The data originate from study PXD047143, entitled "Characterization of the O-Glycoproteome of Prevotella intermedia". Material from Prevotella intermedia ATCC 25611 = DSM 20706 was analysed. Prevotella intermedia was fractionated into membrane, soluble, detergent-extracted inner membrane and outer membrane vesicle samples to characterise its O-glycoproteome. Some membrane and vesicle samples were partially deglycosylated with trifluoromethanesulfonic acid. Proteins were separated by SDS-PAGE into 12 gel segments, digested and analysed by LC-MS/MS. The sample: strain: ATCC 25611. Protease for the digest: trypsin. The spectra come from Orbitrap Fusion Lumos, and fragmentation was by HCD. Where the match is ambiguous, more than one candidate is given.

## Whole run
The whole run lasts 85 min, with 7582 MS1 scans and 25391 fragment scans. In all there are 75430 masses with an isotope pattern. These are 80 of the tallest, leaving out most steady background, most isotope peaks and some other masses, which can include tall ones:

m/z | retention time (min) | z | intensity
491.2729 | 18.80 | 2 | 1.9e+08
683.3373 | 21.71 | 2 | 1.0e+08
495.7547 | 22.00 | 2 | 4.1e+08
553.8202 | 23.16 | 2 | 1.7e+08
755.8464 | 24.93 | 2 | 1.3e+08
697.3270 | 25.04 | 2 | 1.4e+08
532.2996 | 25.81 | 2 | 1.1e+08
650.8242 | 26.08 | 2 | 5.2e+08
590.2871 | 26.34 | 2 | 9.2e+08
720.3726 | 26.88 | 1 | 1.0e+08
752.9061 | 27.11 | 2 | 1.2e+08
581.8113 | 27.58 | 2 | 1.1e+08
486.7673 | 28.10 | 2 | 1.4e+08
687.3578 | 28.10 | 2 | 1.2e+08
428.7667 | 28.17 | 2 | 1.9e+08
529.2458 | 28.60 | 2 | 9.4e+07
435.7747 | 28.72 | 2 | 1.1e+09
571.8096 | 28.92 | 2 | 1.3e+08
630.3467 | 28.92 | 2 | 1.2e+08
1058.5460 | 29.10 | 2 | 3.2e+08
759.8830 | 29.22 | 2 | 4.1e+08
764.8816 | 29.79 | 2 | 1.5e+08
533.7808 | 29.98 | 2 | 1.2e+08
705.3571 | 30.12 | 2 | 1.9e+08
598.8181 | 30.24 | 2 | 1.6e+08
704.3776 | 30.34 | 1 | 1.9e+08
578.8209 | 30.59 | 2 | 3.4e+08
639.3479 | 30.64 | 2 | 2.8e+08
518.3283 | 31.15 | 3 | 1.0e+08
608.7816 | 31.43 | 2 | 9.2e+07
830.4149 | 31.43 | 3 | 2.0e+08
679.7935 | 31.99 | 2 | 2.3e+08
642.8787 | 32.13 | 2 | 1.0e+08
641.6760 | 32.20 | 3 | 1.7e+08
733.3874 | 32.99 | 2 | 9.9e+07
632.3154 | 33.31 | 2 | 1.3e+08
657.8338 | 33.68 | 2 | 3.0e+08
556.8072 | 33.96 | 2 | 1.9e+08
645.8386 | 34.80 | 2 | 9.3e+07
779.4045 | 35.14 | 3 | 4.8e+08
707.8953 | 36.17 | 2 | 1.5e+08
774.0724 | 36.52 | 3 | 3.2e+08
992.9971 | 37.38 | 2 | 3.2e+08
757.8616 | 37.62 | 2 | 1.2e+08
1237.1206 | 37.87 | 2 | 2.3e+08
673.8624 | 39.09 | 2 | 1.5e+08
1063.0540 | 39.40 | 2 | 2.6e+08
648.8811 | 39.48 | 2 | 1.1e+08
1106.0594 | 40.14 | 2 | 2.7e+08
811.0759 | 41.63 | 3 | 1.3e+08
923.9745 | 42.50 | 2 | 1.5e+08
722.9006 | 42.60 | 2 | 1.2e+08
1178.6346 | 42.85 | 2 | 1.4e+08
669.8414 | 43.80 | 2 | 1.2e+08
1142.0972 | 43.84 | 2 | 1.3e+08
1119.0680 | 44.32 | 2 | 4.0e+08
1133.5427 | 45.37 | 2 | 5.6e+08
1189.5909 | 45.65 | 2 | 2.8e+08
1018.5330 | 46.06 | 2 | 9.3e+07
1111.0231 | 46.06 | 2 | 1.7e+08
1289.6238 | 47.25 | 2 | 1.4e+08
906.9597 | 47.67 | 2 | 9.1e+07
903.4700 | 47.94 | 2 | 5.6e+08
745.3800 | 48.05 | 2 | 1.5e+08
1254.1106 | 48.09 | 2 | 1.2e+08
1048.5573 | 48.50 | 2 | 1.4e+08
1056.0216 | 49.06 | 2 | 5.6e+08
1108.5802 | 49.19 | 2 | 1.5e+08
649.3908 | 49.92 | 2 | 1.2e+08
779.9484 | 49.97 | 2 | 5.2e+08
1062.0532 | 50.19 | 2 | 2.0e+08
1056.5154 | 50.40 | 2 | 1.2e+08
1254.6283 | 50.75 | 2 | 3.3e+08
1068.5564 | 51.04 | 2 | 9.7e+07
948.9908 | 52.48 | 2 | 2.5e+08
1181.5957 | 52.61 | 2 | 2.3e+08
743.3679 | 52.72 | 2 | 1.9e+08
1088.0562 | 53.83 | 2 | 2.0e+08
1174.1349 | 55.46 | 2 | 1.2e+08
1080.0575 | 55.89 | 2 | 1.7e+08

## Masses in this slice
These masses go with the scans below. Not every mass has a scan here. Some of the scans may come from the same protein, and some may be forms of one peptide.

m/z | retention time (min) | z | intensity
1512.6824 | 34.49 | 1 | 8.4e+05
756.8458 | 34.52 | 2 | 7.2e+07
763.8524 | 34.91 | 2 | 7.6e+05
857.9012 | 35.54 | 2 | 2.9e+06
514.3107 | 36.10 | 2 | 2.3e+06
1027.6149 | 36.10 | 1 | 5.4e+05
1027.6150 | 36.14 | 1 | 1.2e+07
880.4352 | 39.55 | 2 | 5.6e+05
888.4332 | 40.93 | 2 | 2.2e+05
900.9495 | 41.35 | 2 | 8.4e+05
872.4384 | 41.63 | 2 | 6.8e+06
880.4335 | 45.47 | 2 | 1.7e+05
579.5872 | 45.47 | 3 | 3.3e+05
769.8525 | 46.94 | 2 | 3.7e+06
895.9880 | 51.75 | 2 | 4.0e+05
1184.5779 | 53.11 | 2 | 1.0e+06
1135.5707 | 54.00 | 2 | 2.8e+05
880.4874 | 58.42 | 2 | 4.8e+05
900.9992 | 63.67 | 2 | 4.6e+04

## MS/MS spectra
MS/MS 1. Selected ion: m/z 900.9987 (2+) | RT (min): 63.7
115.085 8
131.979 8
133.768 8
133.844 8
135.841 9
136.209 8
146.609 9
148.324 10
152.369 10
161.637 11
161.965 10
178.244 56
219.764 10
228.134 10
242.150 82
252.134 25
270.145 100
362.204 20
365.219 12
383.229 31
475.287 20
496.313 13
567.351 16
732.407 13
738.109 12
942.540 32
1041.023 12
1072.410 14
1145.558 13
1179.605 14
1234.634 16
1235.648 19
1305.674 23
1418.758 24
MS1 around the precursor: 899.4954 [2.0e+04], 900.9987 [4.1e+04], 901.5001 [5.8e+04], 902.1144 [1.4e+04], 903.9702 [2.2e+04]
Peptide candidates:
1. (ac)-NIILAYEPIWAIGTGK (0.80)
2. other (0.20)
Matched peaks: 242.150 = a(2); 252.134 = b(2)-H2O; 270.145 = b(2); 362.204 = y(4); 365.219 = b(3)-H2O; 383.229 = b(3); 475.287 = y(5); 496.313 = b(4); 567.351 = b(5); 732.407 = y(7); 942.540 = y(9); 1234.634 = y(11); 1235.648 = y(11) isotope; 1305.674 = y(12); 1418.758 = y(13)

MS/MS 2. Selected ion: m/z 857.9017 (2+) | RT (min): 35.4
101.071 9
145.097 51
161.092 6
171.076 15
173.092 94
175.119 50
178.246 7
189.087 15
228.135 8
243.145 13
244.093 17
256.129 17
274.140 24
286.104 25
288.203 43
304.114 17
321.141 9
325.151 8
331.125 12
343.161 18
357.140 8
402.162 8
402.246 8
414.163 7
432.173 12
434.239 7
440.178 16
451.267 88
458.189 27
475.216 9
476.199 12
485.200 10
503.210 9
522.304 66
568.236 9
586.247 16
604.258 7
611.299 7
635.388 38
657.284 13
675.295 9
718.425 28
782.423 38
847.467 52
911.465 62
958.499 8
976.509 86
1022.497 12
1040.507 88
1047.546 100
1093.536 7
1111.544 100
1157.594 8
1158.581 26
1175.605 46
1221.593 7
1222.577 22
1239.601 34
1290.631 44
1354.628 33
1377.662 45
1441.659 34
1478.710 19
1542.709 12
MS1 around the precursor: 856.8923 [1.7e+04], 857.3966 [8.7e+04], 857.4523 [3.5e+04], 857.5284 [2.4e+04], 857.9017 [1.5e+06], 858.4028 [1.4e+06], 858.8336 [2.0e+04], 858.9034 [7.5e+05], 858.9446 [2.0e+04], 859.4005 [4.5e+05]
Peptide candidates:
1. TATSDQAEEM(ox)LAYIR (0.99)
Matched peaks: 101.071 = imm Q; 145.097 = a(2); 161.092 = int. TS-CO; 171.076 = int. TS-H2O; 173.092 = b(2); 175.119 = y(1); 189.087 = int. TS; 244.093 = int. DQ; 256.129 = b(3)-H2O; 274.140 = b(3); 286.104 = int. TSD-H2O; 288.203 = y(2); 304.114 = int. TSD; 331.125 = int. SDQ; 343.161 = b(4)-H2O; 402.162 = int. SDQA; 432.173 = int. TSDQ; 434.239 = y(3)-NH3; 451.267 = y(3); 458.189 = b(5)-H2O; 476.199 = b(5); 522.304 = y(4); 586.247 = b(6)-H2O; 604.258 = b(6); 611.299 = y(10)-H2O++; 635.388 = y(5); 657.284 = b(7)-H2O; 675.295 = b(7); 718.425 = y(6)-CH4SO; 782.423 = y(6); 847.467 = y(7)-CH4SO; 911.465 = y(7); 976.509 = y(8)-CH4SO; 1022.497 = y(8)-H2O; 1040.507 = y(8); 1047.546 = y(9)-CH4SO; 1093.536 = y(9)-H2O; 1111.544 = y(9); 1175.605 = y(10)-CH4SO; 1221.593 = y(10)-H2O; 1222.577 = y(10)-NH3; 1239.601 = y(10); 1290.631 = y(11)-CH4SO; 1354.628 = y(11); 1377.662 = y(12)-CH4SO; 1441.659 = y(12); 1478.710 = y(13)-CH4SO; 1542.709 = y(13)

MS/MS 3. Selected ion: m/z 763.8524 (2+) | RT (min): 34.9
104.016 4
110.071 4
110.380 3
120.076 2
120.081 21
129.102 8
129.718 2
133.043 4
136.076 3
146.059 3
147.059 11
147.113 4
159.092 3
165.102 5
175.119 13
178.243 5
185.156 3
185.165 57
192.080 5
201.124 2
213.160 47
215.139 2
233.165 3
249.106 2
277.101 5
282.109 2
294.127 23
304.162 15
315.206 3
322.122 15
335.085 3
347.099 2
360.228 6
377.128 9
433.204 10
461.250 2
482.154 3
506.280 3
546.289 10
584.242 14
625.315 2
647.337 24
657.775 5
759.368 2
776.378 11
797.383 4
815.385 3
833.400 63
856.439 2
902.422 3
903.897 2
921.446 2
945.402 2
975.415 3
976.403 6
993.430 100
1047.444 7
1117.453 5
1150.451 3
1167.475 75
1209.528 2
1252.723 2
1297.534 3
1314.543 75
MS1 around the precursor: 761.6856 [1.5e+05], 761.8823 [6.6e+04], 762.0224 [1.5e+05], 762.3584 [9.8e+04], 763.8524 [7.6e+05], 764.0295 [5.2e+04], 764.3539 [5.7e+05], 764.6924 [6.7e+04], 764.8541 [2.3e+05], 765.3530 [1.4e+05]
Peptide candidates:
1. VIFC(pam)C(cam)GETLEER (0.90)
Matched peaks: 120.081 = imm F; 133.043 = imm C(cam); 175.119 = y(1); 185.165 = a(2); 213.160 = b(2); 215.139 = int. TL; 294.127 = int. FC(pam)-CO; 304.162 = y(2); 322.122 = int. FC(pam); 335.085 = int. C(pam)C(cam); 347.099 = int. C(cam)GE; 360.228 = b(3); 433.204 = y(3); 482.154 = int. FC(pam)C(cam); 546.289 = y(4); 584.242 = y(9)++; 647.337 = y(5); 657.775 = y(10)++; 776.378 = y(6); 815.385 = y(7)-H2O; 833.400 = y(7); 975.415 = y(8)-H2O; 976.403 = y(8)-NH3; 993.430 = y(8); 1150.451 = y(9)-NH3; 1167.475 = y(9); 1314.543 = y(10)

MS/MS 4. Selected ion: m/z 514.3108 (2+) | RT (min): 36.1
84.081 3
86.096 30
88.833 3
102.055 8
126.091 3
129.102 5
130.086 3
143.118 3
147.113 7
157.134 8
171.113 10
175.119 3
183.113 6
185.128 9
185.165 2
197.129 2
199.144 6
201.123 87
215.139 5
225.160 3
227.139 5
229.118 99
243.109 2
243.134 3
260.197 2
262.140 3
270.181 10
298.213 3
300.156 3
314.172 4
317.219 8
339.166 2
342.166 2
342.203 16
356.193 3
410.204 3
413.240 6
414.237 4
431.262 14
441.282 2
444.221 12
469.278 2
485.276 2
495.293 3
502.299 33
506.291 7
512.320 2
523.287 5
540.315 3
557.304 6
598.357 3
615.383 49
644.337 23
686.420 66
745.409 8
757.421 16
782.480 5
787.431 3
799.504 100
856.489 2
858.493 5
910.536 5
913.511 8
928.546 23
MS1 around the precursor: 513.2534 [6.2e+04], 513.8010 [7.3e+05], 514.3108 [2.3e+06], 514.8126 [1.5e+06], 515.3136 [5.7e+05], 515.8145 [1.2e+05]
Peptide candidates:
1. VELALANGLK (0.99)
Matched peaks: 84.081 = imm K-NH3; 86.096 = imm L/I; 102.055 = imm E; 129.102 = y(1)-H2O; 130.086 = y(1)-NH3; 147.113 = y(1); 157.134 = int. LA-CO; 185.128 = int. LA; 201.123 = a(2); 215.139 = int. EL-CO; 229.118 = b(2); 243.109 = int. ANG; 243.134 = int. EL; 260.197 = y(2); 298.213 = int. LAL; 314.172 = int. ELA; 317.219 = y(3); 342.203 = b(3); 356.193 = int. LANG; 413.240 = b(4); 414.237 = y(4)-NH3; 431.262 = y(4); 485.276 = y(5)-NH3; 502.299 = y(5); 598.357 = y(6)-NH3; 615.383 = y(6); 686.420 = y(7); 782.480 = y(8)-NH3; 799.504 = y(8); 910.536 = y(9)-H2O; 928.546 = y(9)
Looks chimeric with: IGVISIGPDR (2+), giving 171.113 = b(2); 175.119 = y(1); 270.181 = b(3); 444.221 = y(4); 557.304 = y(5); 644.337 = y(6); 757.421 = y(7); 856.489 = y(8); 913.511 = y(9)

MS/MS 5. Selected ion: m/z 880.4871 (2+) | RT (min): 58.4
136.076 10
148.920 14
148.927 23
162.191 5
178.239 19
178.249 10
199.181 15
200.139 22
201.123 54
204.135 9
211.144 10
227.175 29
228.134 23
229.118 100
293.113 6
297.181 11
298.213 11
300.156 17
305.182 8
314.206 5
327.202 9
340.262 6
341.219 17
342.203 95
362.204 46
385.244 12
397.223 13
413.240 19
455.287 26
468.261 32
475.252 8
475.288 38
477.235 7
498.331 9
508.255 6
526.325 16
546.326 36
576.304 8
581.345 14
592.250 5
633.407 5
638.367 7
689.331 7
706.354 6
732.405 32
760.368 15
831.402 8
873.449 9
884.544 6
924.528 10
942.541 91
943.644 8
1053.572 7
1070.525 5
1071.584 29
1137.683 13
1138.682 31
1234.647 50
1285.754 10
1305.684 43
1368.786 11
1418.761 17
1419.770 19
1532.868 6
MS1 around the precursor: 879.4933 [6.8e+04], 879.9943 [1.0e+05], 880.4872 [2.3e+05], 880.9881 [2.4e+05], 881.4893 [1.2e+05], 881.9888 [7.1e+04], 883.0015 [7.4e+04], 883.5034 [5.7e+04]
Peptide candidates:
1. N(deam)IILAYEPIWAIGTGK (0.98)
Matched peaks: 136.076 = imm Y; 199.181 = int. II-CO; 201.123 = a(2); 204.135 = y(2); 211.144 = int. PI; 227.175 = int. II; 229.118 = b(2); 293.113 = int. YE; 298.213 = int. ILA; 305.182 = y(3); 314.206 = a(3); 340.262 = int. IIL; 342.203 = b(3); 362.204 = y(4); 397.223 = int. PIW; 455.287 = b(4); 468.261 = int. PIWA; 475.288 = y(5); 477.235 = int. LAYE; 498.331 = a(5); 526.325 = b(5); 546.326 = y(6); 581.345 = int. PIWAI; 638.367 = int. PIWAIG; 732.405 = y(7); 924.528 = y(9)-H2O; 942.541 = y(9); 1053.572 = y(10)-H2O; 1071.584 = y(10); 1234.647 = y(11); 1305.684 = y(12); 1418.761 = y(13); 1419.770 = y(13) isotope

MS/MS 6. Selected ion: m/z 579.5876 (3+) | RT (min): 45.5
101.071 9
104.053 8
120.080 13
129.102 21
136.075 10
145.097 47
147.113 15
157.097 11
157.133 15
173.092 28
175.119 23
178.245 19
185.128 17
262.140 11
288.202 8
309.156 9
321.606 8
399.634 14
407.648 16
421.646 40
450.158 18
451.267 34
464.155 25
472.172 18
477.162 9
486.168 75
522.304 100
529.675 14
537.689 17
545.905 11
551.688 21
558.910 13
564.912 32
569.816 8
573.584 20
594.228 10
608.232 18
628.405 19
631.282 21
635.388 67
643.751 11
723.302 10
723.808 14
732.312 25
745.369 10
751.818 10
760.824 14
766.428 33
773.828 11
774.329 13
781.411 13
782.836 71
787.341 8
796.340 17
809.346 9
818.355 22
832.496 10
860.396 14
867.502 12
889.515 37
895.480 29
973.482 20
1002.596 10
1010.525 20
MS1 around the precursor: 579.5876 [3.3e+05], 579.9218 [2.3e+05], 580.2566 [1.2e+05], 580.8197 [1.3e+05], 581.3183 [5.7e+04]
Compared with scan 2, the neutral mass is about 21.95 Da heavier. Shared peaks include scan 2's b(2), y(1), y(2), y(3), y(4) and y(5).
Peptide candidates:
1. TATSDQAEEMLAYIR and a calcium ion in place of two protons (+37.947 Da), position not fixed by the fragments (0.90)
Matched peaks: 101.071 = imm Q; 104.053 = imm M; 136.075 = imm Y; 145.097 = a(2); 157.133 = int. LA-CO; 173.092 = b(2); 175.119 = y(1); 185.128 = int. LA; 288.202 = y(2); 451.267 = y(3); 522.304 = y(4); 545.905 = y(14)+++; 573.584 = prec-H2O+++; 631.282 = y(10)++; 635.388 = y(5); 723.302 = y(12)-H2O++; 723.808 = y(12)-H2O++ isotope; 732.312 = y(12)++; 766.428 = y(6); 773.828 = y(13)-H2O++; 774.329 = y(13)-NH3++; 782.836 = y(13)++; 809.346 = y(14)-H2O++; 818.355 = y(14)++

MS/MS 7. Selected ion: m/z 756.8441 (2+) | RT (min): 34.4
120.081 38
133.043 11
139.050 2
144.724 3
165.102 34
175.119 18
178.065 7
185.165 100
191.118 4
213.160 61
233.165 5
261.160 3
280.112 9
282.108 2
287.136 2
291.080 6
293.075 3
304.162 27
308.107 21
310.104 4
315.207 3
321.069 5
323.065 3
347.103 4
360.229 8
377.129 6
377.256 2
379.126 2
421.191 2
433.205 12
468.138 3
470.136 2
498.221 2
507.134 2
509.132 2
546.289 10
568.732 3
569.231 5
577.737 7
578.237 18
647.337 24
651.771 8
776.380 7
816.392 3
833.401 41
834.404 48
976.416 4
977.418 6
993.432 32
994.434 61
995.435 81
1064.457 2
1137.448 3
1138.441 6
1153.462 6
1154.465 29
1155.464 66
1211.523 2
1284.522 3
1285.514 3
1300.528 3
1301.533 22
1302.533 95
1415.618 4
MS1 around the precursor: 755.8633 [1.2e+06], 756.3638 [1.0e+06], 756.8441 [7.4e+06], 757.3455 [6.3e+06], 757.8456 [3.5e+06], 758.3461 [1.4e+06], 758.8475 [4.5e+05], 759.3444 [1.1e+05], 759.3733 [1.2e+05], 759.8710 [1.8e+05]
Compared with scan 3, the neutral mass is about 14.02 Da lighter. Shared peaks include scan 3's y(1), y(2), y(3), y(4), y(5), y(6), y(7) and y(8). Shifted by that mass: that scan's y(9) to 1153.462, y(10) to 1300.528.
Peptide candidates:
1. VIFC(cam)C(cam)GETLEER (0.99)
Matched peaks: 120.081 = imm F; 133.043 = imm C(cam); 175.119 = y(1); 185.165 = a(2); 213.160 = b(2); 287.136 = y(2)-NH3; 304.162 = y(2); 347.103 = int. C(cam)GE; 360.229 = b(3); 421.191 = int. IFC(cam); 433.205 = y(3); 468.138 = int. FC(cam)C(cam); 507.134 = int. C(cam)C(cam)GE; 546.289 = y(4); 647.337 = y(5); 776.380 = y(6); 833.401 = y(7); 993.432 = y(8); 1153.462 = y(9); 1300.528 = y(10)

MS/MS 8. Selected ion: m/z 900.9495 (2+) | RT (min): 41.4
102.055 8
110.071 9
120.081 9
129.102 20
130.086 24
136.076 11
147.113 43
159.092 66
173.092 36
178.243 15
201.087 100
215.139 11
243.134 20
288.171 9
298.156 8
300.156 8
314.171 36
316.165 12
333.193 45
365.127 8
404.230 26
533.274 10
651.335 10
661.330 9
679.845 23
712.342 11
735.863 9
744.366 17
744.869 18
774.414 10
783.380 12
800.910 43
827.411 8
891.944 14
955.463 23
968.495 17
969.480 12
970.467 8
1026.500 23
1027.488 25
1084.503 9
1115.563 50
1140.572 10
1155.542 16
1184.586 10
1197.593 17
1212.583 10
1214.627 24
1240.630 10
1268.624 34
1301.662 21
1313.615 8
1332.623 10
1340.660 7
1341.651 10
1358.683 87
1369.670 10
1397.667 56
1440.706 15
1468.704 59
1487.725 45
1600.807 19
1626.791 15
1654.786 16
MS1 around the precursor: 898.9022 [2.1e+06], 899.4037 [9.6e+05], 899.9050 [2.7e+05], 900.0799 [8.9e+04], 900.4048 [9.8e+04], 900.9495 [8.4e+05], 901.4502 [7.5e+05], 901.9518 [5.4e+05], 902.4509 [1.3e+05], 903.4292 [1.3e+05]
Peptide candidates:
1. AELEGSVFH(cam)LGAEAWK (0.90)
Matched peaks: 102.055 = imm E; 110.071 = imm H; 120.081 = imm F; 129.102 = y(1)-H2O; 130.086 = y(1)-NH3; 147.113 = y(1); 159.092 = imm W; 173.092 = a(2); 201.087 = b(2); 215.139 = int. EL-CO; 243.134 = int. EL; 300.156 = int. LEG; 314.171 = b(3); 316.165 = y(2)-NH3; 333.193 = y(2); 404.230 = y(3); 533.274 = y(4); 651.335 = y(11)++; 661.330 = y(6); 679.845 = y(12)++; 744.366 = y(13)++; 744.869 = y(13)++ isotope; 774.414 = y(7); 800.910 = y(14)++; 891.944 = prec-H2O++; 968.495 = y(8); 1027.488 = b(9); 1115.563 = y(9); 1140.572 = b(10); 1197.593 = b(11); 1214.627 = y(10); 1240.630 = a(12); 1268.624 = b(12); 1301.662 = y(11); 1341.651 = y(12)-NH3; 1358.683 = y(12); 1369.670 = a(13); 1397.667 = b(13); 1440.706 = a(14); 1468.704 = b(14); 1487.725 = y(13); 1600.807 = y(14); 1626.791 = a(15); 1654.786 = b(15)

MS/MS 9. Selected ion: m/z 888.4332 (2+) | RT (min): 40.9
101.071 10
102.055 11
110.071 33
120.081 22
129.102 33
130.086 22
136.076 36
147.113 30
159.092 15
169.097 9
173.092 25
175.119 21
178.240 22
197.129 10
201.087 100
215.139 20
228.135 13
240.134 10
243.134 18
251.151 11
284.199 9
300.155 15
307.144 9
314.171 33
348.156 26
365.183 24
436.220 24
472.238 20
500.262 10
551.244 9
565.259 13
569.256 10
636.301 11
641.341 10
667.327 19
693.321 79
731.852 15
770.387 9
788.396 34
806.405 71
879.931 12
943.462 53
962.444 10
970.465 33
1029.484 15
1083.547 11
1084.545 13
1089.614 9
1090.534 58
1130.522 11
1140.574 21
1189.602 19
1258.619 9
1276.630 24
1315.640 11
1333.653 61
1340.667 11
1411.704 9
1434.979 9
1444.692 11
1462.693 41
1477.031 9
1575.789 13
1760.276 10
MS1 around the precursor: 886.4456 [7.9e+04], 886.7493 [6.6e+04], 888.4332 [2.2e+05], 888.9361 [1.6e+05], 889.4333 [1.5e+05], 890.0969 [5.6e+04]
Against scan 8, this peptide measures about 25.03 Da lighter. Recurring here: that scan's b(2), b(3) and y(1). Shifted by that mass: that scan's y(6) to 636.301 (y(5) here), y(8) to 943.462, y(9) to 1090.534, y(10) to 1189.602, y(11) to 1276.630.
Peptide candidates:
1. AELEGSVFHLGAEAW(diox)K (0.90)
Matched peaks: 102.055 = imm E; 110.071 = imm H; 120.081 = imm F; 129.102 = y(1)-H2O; 130.086 = y(1)-NH3; 147.113 = y(1); 159.092 = imm W; 173.092 = a(2); 201.087 = b(2); 215.139 = int. EL-CO; 243.134 = int. EL; 251.151 = int. HL; 300.155 = int. LEG; 314.171 = b(3); 348.156 = y(2)-NH3; 365.183 = y(2); 436.220 = y(3); 472.238 = y(8)++; 565.259 = y(4); 569.256 = b(6)-H2O; 636.301 = y(5); 667.327 = y(12)++; 693.321 = y(6); 731.852 = y(13)++; 788.396 = y(14)++; 806.405 = y(7); 943.462 = y(8); 970.465 = b(9); 1083.547 = b(10); 1084.545 = b(10) isotope; 1090.534 = y(9); 1140.574 = b(11); 1189.602 = y(10); 1258.619 = y(11)-H2O; 1276.630 = y(11); 1315.640 = y(12)-H2O; 1333.653 = y(12); 1444.692 = y(13)-H2O; 1462.693 = y(13); 1575.789 = y(14)

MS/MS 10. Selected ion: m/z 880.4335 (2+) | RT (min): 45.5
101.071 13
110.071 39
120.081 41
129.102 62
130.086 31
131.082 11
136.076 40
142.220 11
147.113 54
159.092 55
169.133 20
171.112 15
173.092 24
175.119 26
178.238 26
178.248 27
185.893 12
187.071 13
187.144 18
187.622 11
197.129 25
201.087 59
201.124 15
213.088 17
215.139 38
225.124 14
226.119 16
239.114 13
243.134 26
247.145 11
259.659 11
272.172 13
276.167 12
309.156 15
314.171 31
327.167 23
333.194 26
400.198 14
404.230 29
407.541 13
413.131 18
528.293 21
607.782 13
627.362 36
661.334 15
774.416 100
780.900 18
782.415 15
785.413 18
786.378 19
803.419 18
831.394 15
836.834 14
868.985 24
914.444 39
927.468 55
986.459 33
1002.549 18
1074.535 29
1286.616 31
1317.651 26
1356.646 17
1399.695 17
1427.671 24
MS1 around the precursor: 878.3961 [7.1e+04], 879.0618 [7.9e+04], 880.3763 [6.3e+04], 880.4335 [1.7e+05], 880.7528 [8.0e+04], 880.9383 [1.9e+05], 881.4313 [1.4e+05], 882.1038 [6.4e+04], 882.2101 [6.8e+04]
Compared with scan 8, the neutral mass is about 41.03 Da lighter. Recurring here: that scan's b(2), b(3), y(1), y(2), y(3), y(6) and y(7). Shifted by that mass: scan 8's b(9) to 986.459, b(13) to 1356.646, b(14) to 1427.671, y(8) to 927.468, y(9) to 1074.535.
Peptide candidates:
1. AELEGSVFH(ox)LGAEAWK (0.90)
Matched peaks: 110.071 = imm H; 120.081 = imm F; 129.102 = y(1)-H2O; 130.086 = y(1)-NH3; 147.113 = y(1); 159.092 = imm W; 171.112 = int. LG; 173.092 = a(2); 187.071 = int. EG; 201.087 = b(2); 215.139 = int. EL-CO; 225.124 = int. EL-H2O; 243.134 = int. EL; 247.145 = int. VF; 314.171 = b(3); 333.194 = y(2); 400.198 = int. VFH(ox); 404.230 = y(3); 661.334 = y(6); 774.416 = y(7); 927.468 = y(8); 986.459 = b(9); 1074.535 = y(9); 1317.651 = y(12); 1356.646 = b(13); 1399.695 = a(14); 1427.671 = b(14)

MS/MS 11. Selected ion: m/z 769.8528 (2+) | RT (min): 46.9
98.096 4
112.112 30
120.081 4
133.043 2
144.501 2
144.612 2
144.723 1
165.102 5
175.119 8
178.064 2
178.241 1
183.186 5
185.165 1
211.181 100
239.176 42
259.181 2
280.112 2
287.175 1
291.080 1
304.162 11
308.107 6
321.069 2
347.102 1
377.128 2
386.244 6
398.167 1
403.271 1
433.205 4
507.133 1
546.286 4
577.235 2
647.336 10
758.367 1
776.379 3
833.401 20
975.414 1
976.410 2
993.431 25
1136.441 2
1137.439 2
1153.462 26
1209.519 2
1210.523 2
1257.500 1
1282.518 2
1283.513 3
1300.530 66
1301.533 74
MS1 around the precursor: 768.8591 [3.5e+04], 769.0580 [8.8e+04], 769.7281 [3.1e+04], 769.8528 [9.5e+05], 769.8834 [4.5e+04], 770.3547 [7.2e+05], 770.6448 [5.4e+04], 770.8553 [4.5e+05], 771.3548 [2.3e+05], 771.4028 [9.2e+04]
Compared with scan 7, the neutral mass is about 26.02 Da heavier. The peaks in common include that scan's y(2), y(3), y(4), y(5), y(6), y(7), y(9) and y(10). Moved by the same mass: scan 7's b(2) to 239.176, b(3) to 386.244.
Peptide candidates:
1. (+26)-VIFC(cam)C(cam)GETLEER (0.80)
2. other (0.20)
Matched peaks: 98.096 = a(1); 120.081 = imm F; 133.043 = imm C(cam); 175.119 = y(1); 211.181 = a(2); 239.176 = b(2); 280.112 = int. FC(cam)-CO; 304.162 = y(2); 308.107 = int. FC(cam); 321.069 = int. C(cam)C(cam); 347.102 = int. C(cam)GE; 386.244 = b(3); 433.205 = y(3); 507.133 = int. C(cam)C(cam)GE; 546.286 = y(4); 577.235 = y(9)++; 647.336 = y(5); 758.367 = y(6)-H2O; 776.379 = y(6); 833.401 = y(7); 975.414 = b(8)-H2O; 976.410 = y(8)-NH3; 1136.441 = y(9)-NH3; 1137.439 = y(9)-NH3 isotope; 1153.462 = y(9); 1282.518 = y(10)-H2O; 1283.513 = y(10)-NH3; 1300.530 = y(10); 1301.533 = y(10) isotope

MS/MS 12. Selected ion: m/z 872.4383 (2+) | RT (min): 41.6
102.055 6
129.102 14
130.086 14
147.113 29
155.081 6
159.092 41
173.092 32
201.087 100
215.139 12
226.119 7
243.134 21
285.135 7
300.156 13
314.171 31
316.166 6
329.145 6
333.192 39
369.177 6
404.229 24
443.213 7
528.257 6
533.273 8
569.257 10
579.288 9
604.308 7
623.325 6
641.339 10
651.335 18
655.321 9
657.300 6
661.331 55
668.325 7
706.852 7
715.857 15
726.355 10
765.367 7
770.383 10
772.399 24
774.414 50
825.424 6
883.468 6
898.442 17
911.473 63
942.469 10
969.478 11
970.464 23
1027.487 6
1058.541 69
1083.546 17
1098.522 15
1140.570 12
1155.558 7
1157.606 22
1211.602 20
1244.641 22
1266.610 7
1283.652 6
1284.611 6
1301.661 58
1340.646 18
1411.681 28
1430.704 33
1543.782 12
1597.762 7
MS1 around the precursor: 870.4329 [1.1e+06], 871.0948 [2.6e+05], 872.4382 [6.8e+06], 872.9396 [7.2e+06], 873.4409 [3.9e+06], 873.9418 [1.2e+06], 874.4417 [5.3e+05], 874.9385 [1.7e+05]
Compared with scan 8, the neutral mass is about 57.02 Da lighter. Shared peaks include scan 8's b(2), b(3), y(1), y(2), y(3), y(4), y(6) and y(7). Shifted by that mass: that scan's b(9) to 970.464, b(10) to 1083.546, b(11) to 1140.570, b(12) to 1211.602, b(13) to 1340.646.
Peptide candidates:
1. AELEGSVFHLGAEAWK (0.99)
Matched peaks: 102.055 = imm E; 129.102 = y(1)-H2O; 130.086 = y(1)-NH3; 147.113 = y(1); 159.092 = imm W; 173.092 = a(2); 201.087 = b(2); 215.139 = int. EL-CO; 243.134 = int. EL; 285.135 = int. FH; 300.156 = int. LEG; 314.171 = b(3); 316.166 = y(2)-NH3; 329.145 = int. GAEA; 333.192 = y(2); 404.229 = y(3); 443.213 = b(4); 533.273 = y(4); 569.257 = b(6)-H2O; 604.308 = y(5); 651.335 = y(12)++; 661.331 = y(6); 668.325 = b(7)-H2O; 706.852 = y(13)-H2O++; 715.857 = y(13)++; 772.399 = y(14)++; 774.414 = y(7); 911.473 = y(8); 942.469 = a(9); 970.464 = b(9); 1058.541 = y(9); 1083.546 = b(10); 1140.570 = b(11); 1157.606 = y(10); 1211.602 = b(12); 1244.641 = y(11); 1283.652 = y(12)-H2O; 1301.661 = y(12); 1340.646 = b(13); 1411.681 = b(14); 1430.704 = y(13); 1543.782 = y(14); 1597.762 = b(15)

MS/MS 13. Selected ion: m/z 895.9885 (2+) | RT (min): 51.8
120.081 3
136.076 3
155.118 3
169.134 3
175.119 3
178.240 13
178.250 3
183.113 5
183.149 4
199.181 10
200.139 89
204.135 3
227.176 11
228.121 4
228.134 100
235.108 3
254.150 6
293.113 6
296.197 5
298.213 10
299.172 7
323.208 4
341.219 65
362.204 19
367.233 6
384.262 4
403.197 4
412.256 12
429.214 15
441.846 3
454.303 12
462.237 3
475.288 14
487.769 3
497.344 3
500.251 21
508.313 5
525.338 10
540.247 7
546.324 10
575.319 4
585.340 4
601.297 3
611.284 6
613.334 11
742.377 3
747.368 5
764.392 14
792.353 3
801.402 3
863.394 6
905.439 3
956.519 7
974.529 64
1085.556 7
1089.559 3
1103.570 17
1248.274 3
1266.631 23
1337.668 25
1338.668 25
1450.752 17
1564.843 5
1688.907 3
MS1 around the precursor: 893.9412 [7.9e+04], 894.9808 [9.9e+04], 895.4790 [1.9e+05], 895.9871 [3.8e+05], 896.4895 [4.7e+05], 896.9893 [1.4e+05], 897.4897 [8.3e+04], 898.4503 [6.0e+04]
Compared with scan 5, this peptide measures about 31.00 Da heavier. Recurring here: that scan's y(2), y(4), y(5) and y(6).
Peptide candidates:
1. NIILAYEPIW(diox)AIGTGK (0.90)
Matched peaks: 136.076 = imm Y; 199.181 = int. II-CO; 200.139 = a(2); 204.135 = y(2); 227.176 = int. II; 228.134 = b(2); 235.108 = int. AY; 293.113 = int. YE; 298.213 = int. ILA; 323.208 = b(3)-H2O; 341.219 = b(3); 362.204 = y(4); 403.197 = int. IW(diox)A; 429.214 = int. PIW(diox); 454.303 = b(4); 475.288 = y(5); 487.769 = y(9)++; 497.344 = a(5); 500.251 = int. PIW(diox)A; 508.313 = b(5)-NH3; 525.338 = b(5); 546.324 = y(6); 613.334 = int. PIW(diox)AI; 747.368 = y(7)-NH3; 764.392 = y(7); 956.519 = y(9)-H2O; 974.529 = y(9); 1085.556 = y(10)-H2O; 1103.570 = y(10); 1266.631 = y(11); 1337.668 = y(12); 1338.668 = y(12) isotope; 1450.752 = y(13)

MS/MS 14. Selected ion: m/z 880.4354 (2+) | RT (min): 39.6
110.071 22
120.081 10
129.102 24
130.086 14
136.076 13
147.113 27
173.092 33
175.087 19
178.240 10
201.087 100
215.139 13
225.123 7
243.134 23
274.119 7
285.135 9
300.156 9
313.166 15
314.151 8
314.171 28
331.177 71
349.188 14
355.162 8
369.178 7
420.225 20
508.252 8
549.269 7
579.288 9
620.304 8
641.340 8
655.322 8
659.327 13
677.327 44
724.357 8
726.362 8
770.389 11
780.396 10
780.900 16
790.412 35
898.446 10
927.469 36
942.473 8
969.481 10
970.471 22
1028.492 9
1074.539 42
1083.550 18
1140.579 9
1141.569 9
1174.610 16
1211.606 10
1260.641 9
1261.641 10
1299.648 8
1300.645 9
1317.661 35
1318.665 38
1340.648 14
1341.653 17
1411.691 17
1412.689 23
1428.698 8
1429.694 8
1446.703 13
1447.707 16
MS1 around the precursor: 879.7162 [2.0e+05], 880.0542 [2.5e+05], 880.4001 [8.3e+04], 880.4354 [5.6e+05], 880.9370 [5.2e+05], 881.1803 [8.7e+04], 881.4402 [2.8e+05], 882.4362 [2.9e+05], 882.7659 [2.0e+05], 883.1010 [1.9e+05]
The same precursor as scan 10, but 6 min earlier. A modification may sit on another residue here, which would move the fragments between the two sites. Shared peaks include scan 10's b(2), b(3), y(1), y(8), y(9) and y(12).
Peptide candidates:
1. AELEGSVFHLGAEAW(ox)K (0.90)
Matched peaks: 110.071 = imm H; 120.081 = imm F; 129.102 = y(1)-H2O; 130.086 = y(1)-NH3; 147.113 = y(1); 173.092 = a(2); 201.087 = b(2); 215.139 = int. EL-CO; 225.123 = int. EL-H2O; 243.134 = int. EL; 274.119 = int. AW(ox); 285.135 = int. FH; 300.156 = int. LEG; 314.171 = b(3); 331.177 = y(2)-H2O; 349.188 = y(2); 420.225 = y(3); 549.269 = y(4); 620.304 = y(5); 677.327 = y(6); 780.396 = y(14)++; 780.900 = y(14)++ isotope; 790.412 = y(7); 927.469 = y(8); 942.473 = a(9); 970.471 = b(9); 1074.539 = y(9); 1083.550 = b(10); 1140.579 = b(11); 1211.606 = b(12); 1260.641 = y(11); 1261.641 = y(11) isotope; 1299.648 = y(12)-H2O; 1300.645 = y(12)-NH3; 1317.661 = y(12); 1318.665 = y(12) isotope; 1340.648 = b(13); 1341.653 = b(13) isotope; 1411.691 = b(14); 1412.689 = b(14) isotope; 1428.698 = y(13)-H2O; 1429.694 = y(13)-H2O isotope; 1446.703 = y(13); 1447.707 = y(13) isotope

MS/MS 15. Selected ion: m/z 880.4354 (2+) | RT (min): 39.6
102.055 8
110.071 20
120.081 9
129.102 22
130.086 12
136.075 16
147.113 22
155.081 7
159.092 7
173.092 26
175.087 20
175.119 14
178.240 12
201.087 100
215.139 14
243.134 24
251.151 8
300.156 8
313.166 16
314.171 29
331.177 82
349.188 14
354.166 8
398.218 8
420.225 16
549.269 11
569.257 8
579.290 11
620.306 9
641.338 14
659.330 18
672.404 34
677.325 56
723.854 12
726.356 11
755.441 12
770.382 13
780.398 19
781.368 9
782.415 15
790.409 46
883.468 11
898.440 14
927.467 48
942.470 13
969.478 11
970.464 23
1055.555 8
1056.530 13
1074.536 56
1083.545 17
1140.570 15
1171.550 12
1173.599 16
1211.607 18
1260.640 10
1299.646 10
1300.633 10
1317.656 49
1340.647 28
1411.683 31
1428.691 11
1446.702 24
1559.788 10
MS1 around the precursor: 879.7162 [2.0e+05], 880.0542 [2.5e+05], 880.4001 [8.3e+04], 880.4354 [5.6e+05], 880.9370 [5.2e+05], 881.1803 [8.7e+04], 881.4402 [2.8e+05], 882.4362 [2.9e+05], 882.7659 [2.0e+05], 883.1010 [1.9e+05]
Same precursor as scan 14 and at about the same time. The peaks in common include scan 14's y(6), y(7), y(8), y(9), y(11), y(12), y(13) and y(14)++.
Peptide candidates:
1. AELEGSVFHLGAEAW(ox)K (0.90)
Matched peaks: 102.055 = imm E; 110.071 = imm H; 120.081 = imm F; 129.102 = y(1)-H2O; 130.086 = y(1)-NH3; 147.113 = y(1); 159.092 = imm W; 173.092 = a(2); 201.087 = b(2); 215.139 = int. EL-CO; 243.134 = int. EL; 251.151 = int. HL; 300.156 = int. LEG; 314.171 = b(3); 331.177 = y(2)-H2O; 349.188 = y(2); 398.218 = int. FHL; 420.225 = y(3); 549.269 = y(4); 569.257 = b(6)-H2O; 620.306 = y(5); 659.330 = y(12)++; 677.325 = y(6); 723.854 = y(13)++; 780.398 = y(14)++; 790.409 = y(7); 927.467 = y(8); 942.470 = a(9); 970.464 = b(9); 1055.555 = a(10); 1056.530 = y(9)-H2O; 1074.536 = y(9); 1083.545 = b(10); 1140.570 = b(11); 1173.599 = y(10); 1211.607 = b(12); 1260.640 = y(11); 1299.646 = y(12)-H2O; 1300.633 = y(12)-NH3; 1317.656 = y(12); 1340.647 = b(13); 1411.683 = b(14); 1428.691 = y(13)-H2O; 1446.702 = y(13); 1559.788 = y(14)

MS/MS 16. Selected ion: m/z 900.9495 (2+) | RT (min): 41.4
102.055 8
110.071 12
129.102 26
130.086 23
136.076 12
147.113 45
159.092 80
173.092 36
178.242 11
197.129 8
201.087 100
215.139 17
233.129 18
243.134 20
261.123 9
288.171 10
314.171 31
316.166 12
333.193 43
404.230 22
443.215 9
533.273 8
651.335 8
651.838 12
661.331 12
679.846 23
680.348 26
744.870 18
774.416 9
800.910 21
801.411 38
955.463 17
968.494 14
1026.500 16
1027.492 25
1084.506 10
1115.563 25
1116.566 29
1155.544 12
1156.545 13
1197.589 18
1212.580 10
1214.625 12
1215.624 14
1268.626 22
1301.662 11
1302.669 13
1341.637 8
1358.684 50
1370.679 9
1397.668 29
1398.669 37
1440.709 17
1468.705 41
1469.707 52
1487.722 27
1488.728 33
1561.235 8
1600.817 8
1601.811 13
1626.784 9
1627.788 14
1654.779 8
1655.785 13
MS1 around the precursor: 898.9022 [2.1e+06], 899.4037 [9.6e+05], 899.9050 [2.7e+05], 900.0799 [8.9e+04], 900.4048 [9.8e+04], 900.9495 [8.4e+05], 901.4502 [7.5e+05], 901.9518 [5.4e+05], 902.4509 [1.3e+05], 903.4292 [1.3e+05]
The same precursor as scan 8 and at about the same time. Shared peaks include that scan's y(10), y(11), y(11)++, y(12), y(12)++, y(13), y(14) and y(14)++.
Peptide candidates:
1. AELEGSVFH(cam)LGAEAWK (0.90)
Matched peaks: 102.055 = imm E; 110.071 = imm H; 129.102 = y(1)-H2O; 130.086 = y(1)-NH3; 147.113 = y(1); 159.092 = imm W; 173.092 = a(2); 201.087 = b(2); 215.139 = int. EL-CO; 243.134 = int. EL; 314.171 = b(3); 316.166 = y(2)-NH3; 333.193 = y(2); 404.230 = y(3); 443.215 = b(4); 533.273 = y(4); 651.335 = y(11)++; 651.838 = y(11)++ isotope; 661.331 = y(6); 679.846 = y(12)++; 680.348 = y(12)++ isotope; 774.416 = y(7); 800.910 = y(14)++; 801.411 = y(14)++ isotope; 968.494 = y(8); 1027.492 = b(9); 1115.563 = y(9); 1116.566 = y(9) isotope; 1197.589 = b(11); 1214.625 = y(10); 1215.624 = y(10) isotope; 1268.626 = b(12); 1301.662 = y(11); 1302.669 = y(11) isotope; 1358.684 = y(12); 1397.668 = b(13); 1398.669 = b(13) isotope; 1440.709 = a(14); 1468.705 = b(14); 1469.707 = y(13)-H2O; 1487.722 = y(13); 1488.728 = y(13) isotope; 1600.817 = y(14); 1601.811 = y(14) isotope; 1626.784 = a(15); 1627.788 = a(15) isotope; 1654.779 = b(15); 1655.785 = b(15) isotope

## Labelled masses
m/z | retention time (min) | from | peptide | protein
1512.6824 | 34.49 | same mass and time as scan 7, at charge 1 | VIFC(cam)C(cam)GETLEER | tpiA
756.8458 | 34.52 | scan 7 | VIFC(cam)C(cam)GETLEER | tpiA
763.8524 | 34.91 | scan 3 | VIFC(pam)C(cam)GETLEER | tpiA
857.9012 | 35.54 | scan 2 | TATSDQAEEM(ox)LAYIR | tpiA
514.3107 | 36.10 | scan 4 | VELALANGLK | tpiA
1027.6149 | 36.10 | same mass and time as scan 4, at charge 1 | VELALANGLK | tpiA
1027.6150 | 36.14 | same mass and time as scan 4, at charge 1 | VELALANGLK | tpiA
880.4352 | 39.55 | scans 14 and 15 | AELEGSVFHLGAEAW(ox)K | tpiA
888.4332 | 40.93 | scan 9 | AELEGSVFHLGAEAW(diox)K | tpiA
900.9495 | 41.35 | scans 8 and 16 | AELEGSVFH(cam)LGAEAWK | tpiA
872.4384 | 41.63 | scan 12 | AELEGSVFHLGAEAWK | tpiA
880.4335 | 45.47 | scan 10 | AELEGSVFH(ox)LGAEAWK | tpiA
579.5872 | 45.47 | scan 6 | TATSDQAEEMLAYIR with a calcium ion in place of two protons (+37.947 Da) (unlocalised) | tpiA
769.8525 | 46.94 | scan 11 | (+26)-VIFC(cam)C(cam)GETLEER (uncertain) | tpiA, if the peptide is right
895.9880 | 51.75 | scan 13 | NIILAYEPIW(diox)AIGTGK | tpiA
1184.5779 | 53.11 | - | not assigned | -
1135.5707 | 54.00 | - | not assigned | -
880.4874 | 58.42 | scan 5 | N(deam)IILAYEPIWAIGTGK | tpiA
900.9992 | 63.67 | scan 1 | (ac)-NIILAYEPIWAIGTGK (uncertain) | tpiA, if the peptide is right

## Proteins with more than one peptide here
- Scans 2, 3, 4, 5, 6, 7, 8, 9, 10, 12, 13, 14, 15 and 16: 5 peptides of Triosephosphate isomerase (tpiA, A0A2M8TS90). These scans cover residues 567-588 and 599-645 of its 706 residues. Scans 1 and 11 may belong here too.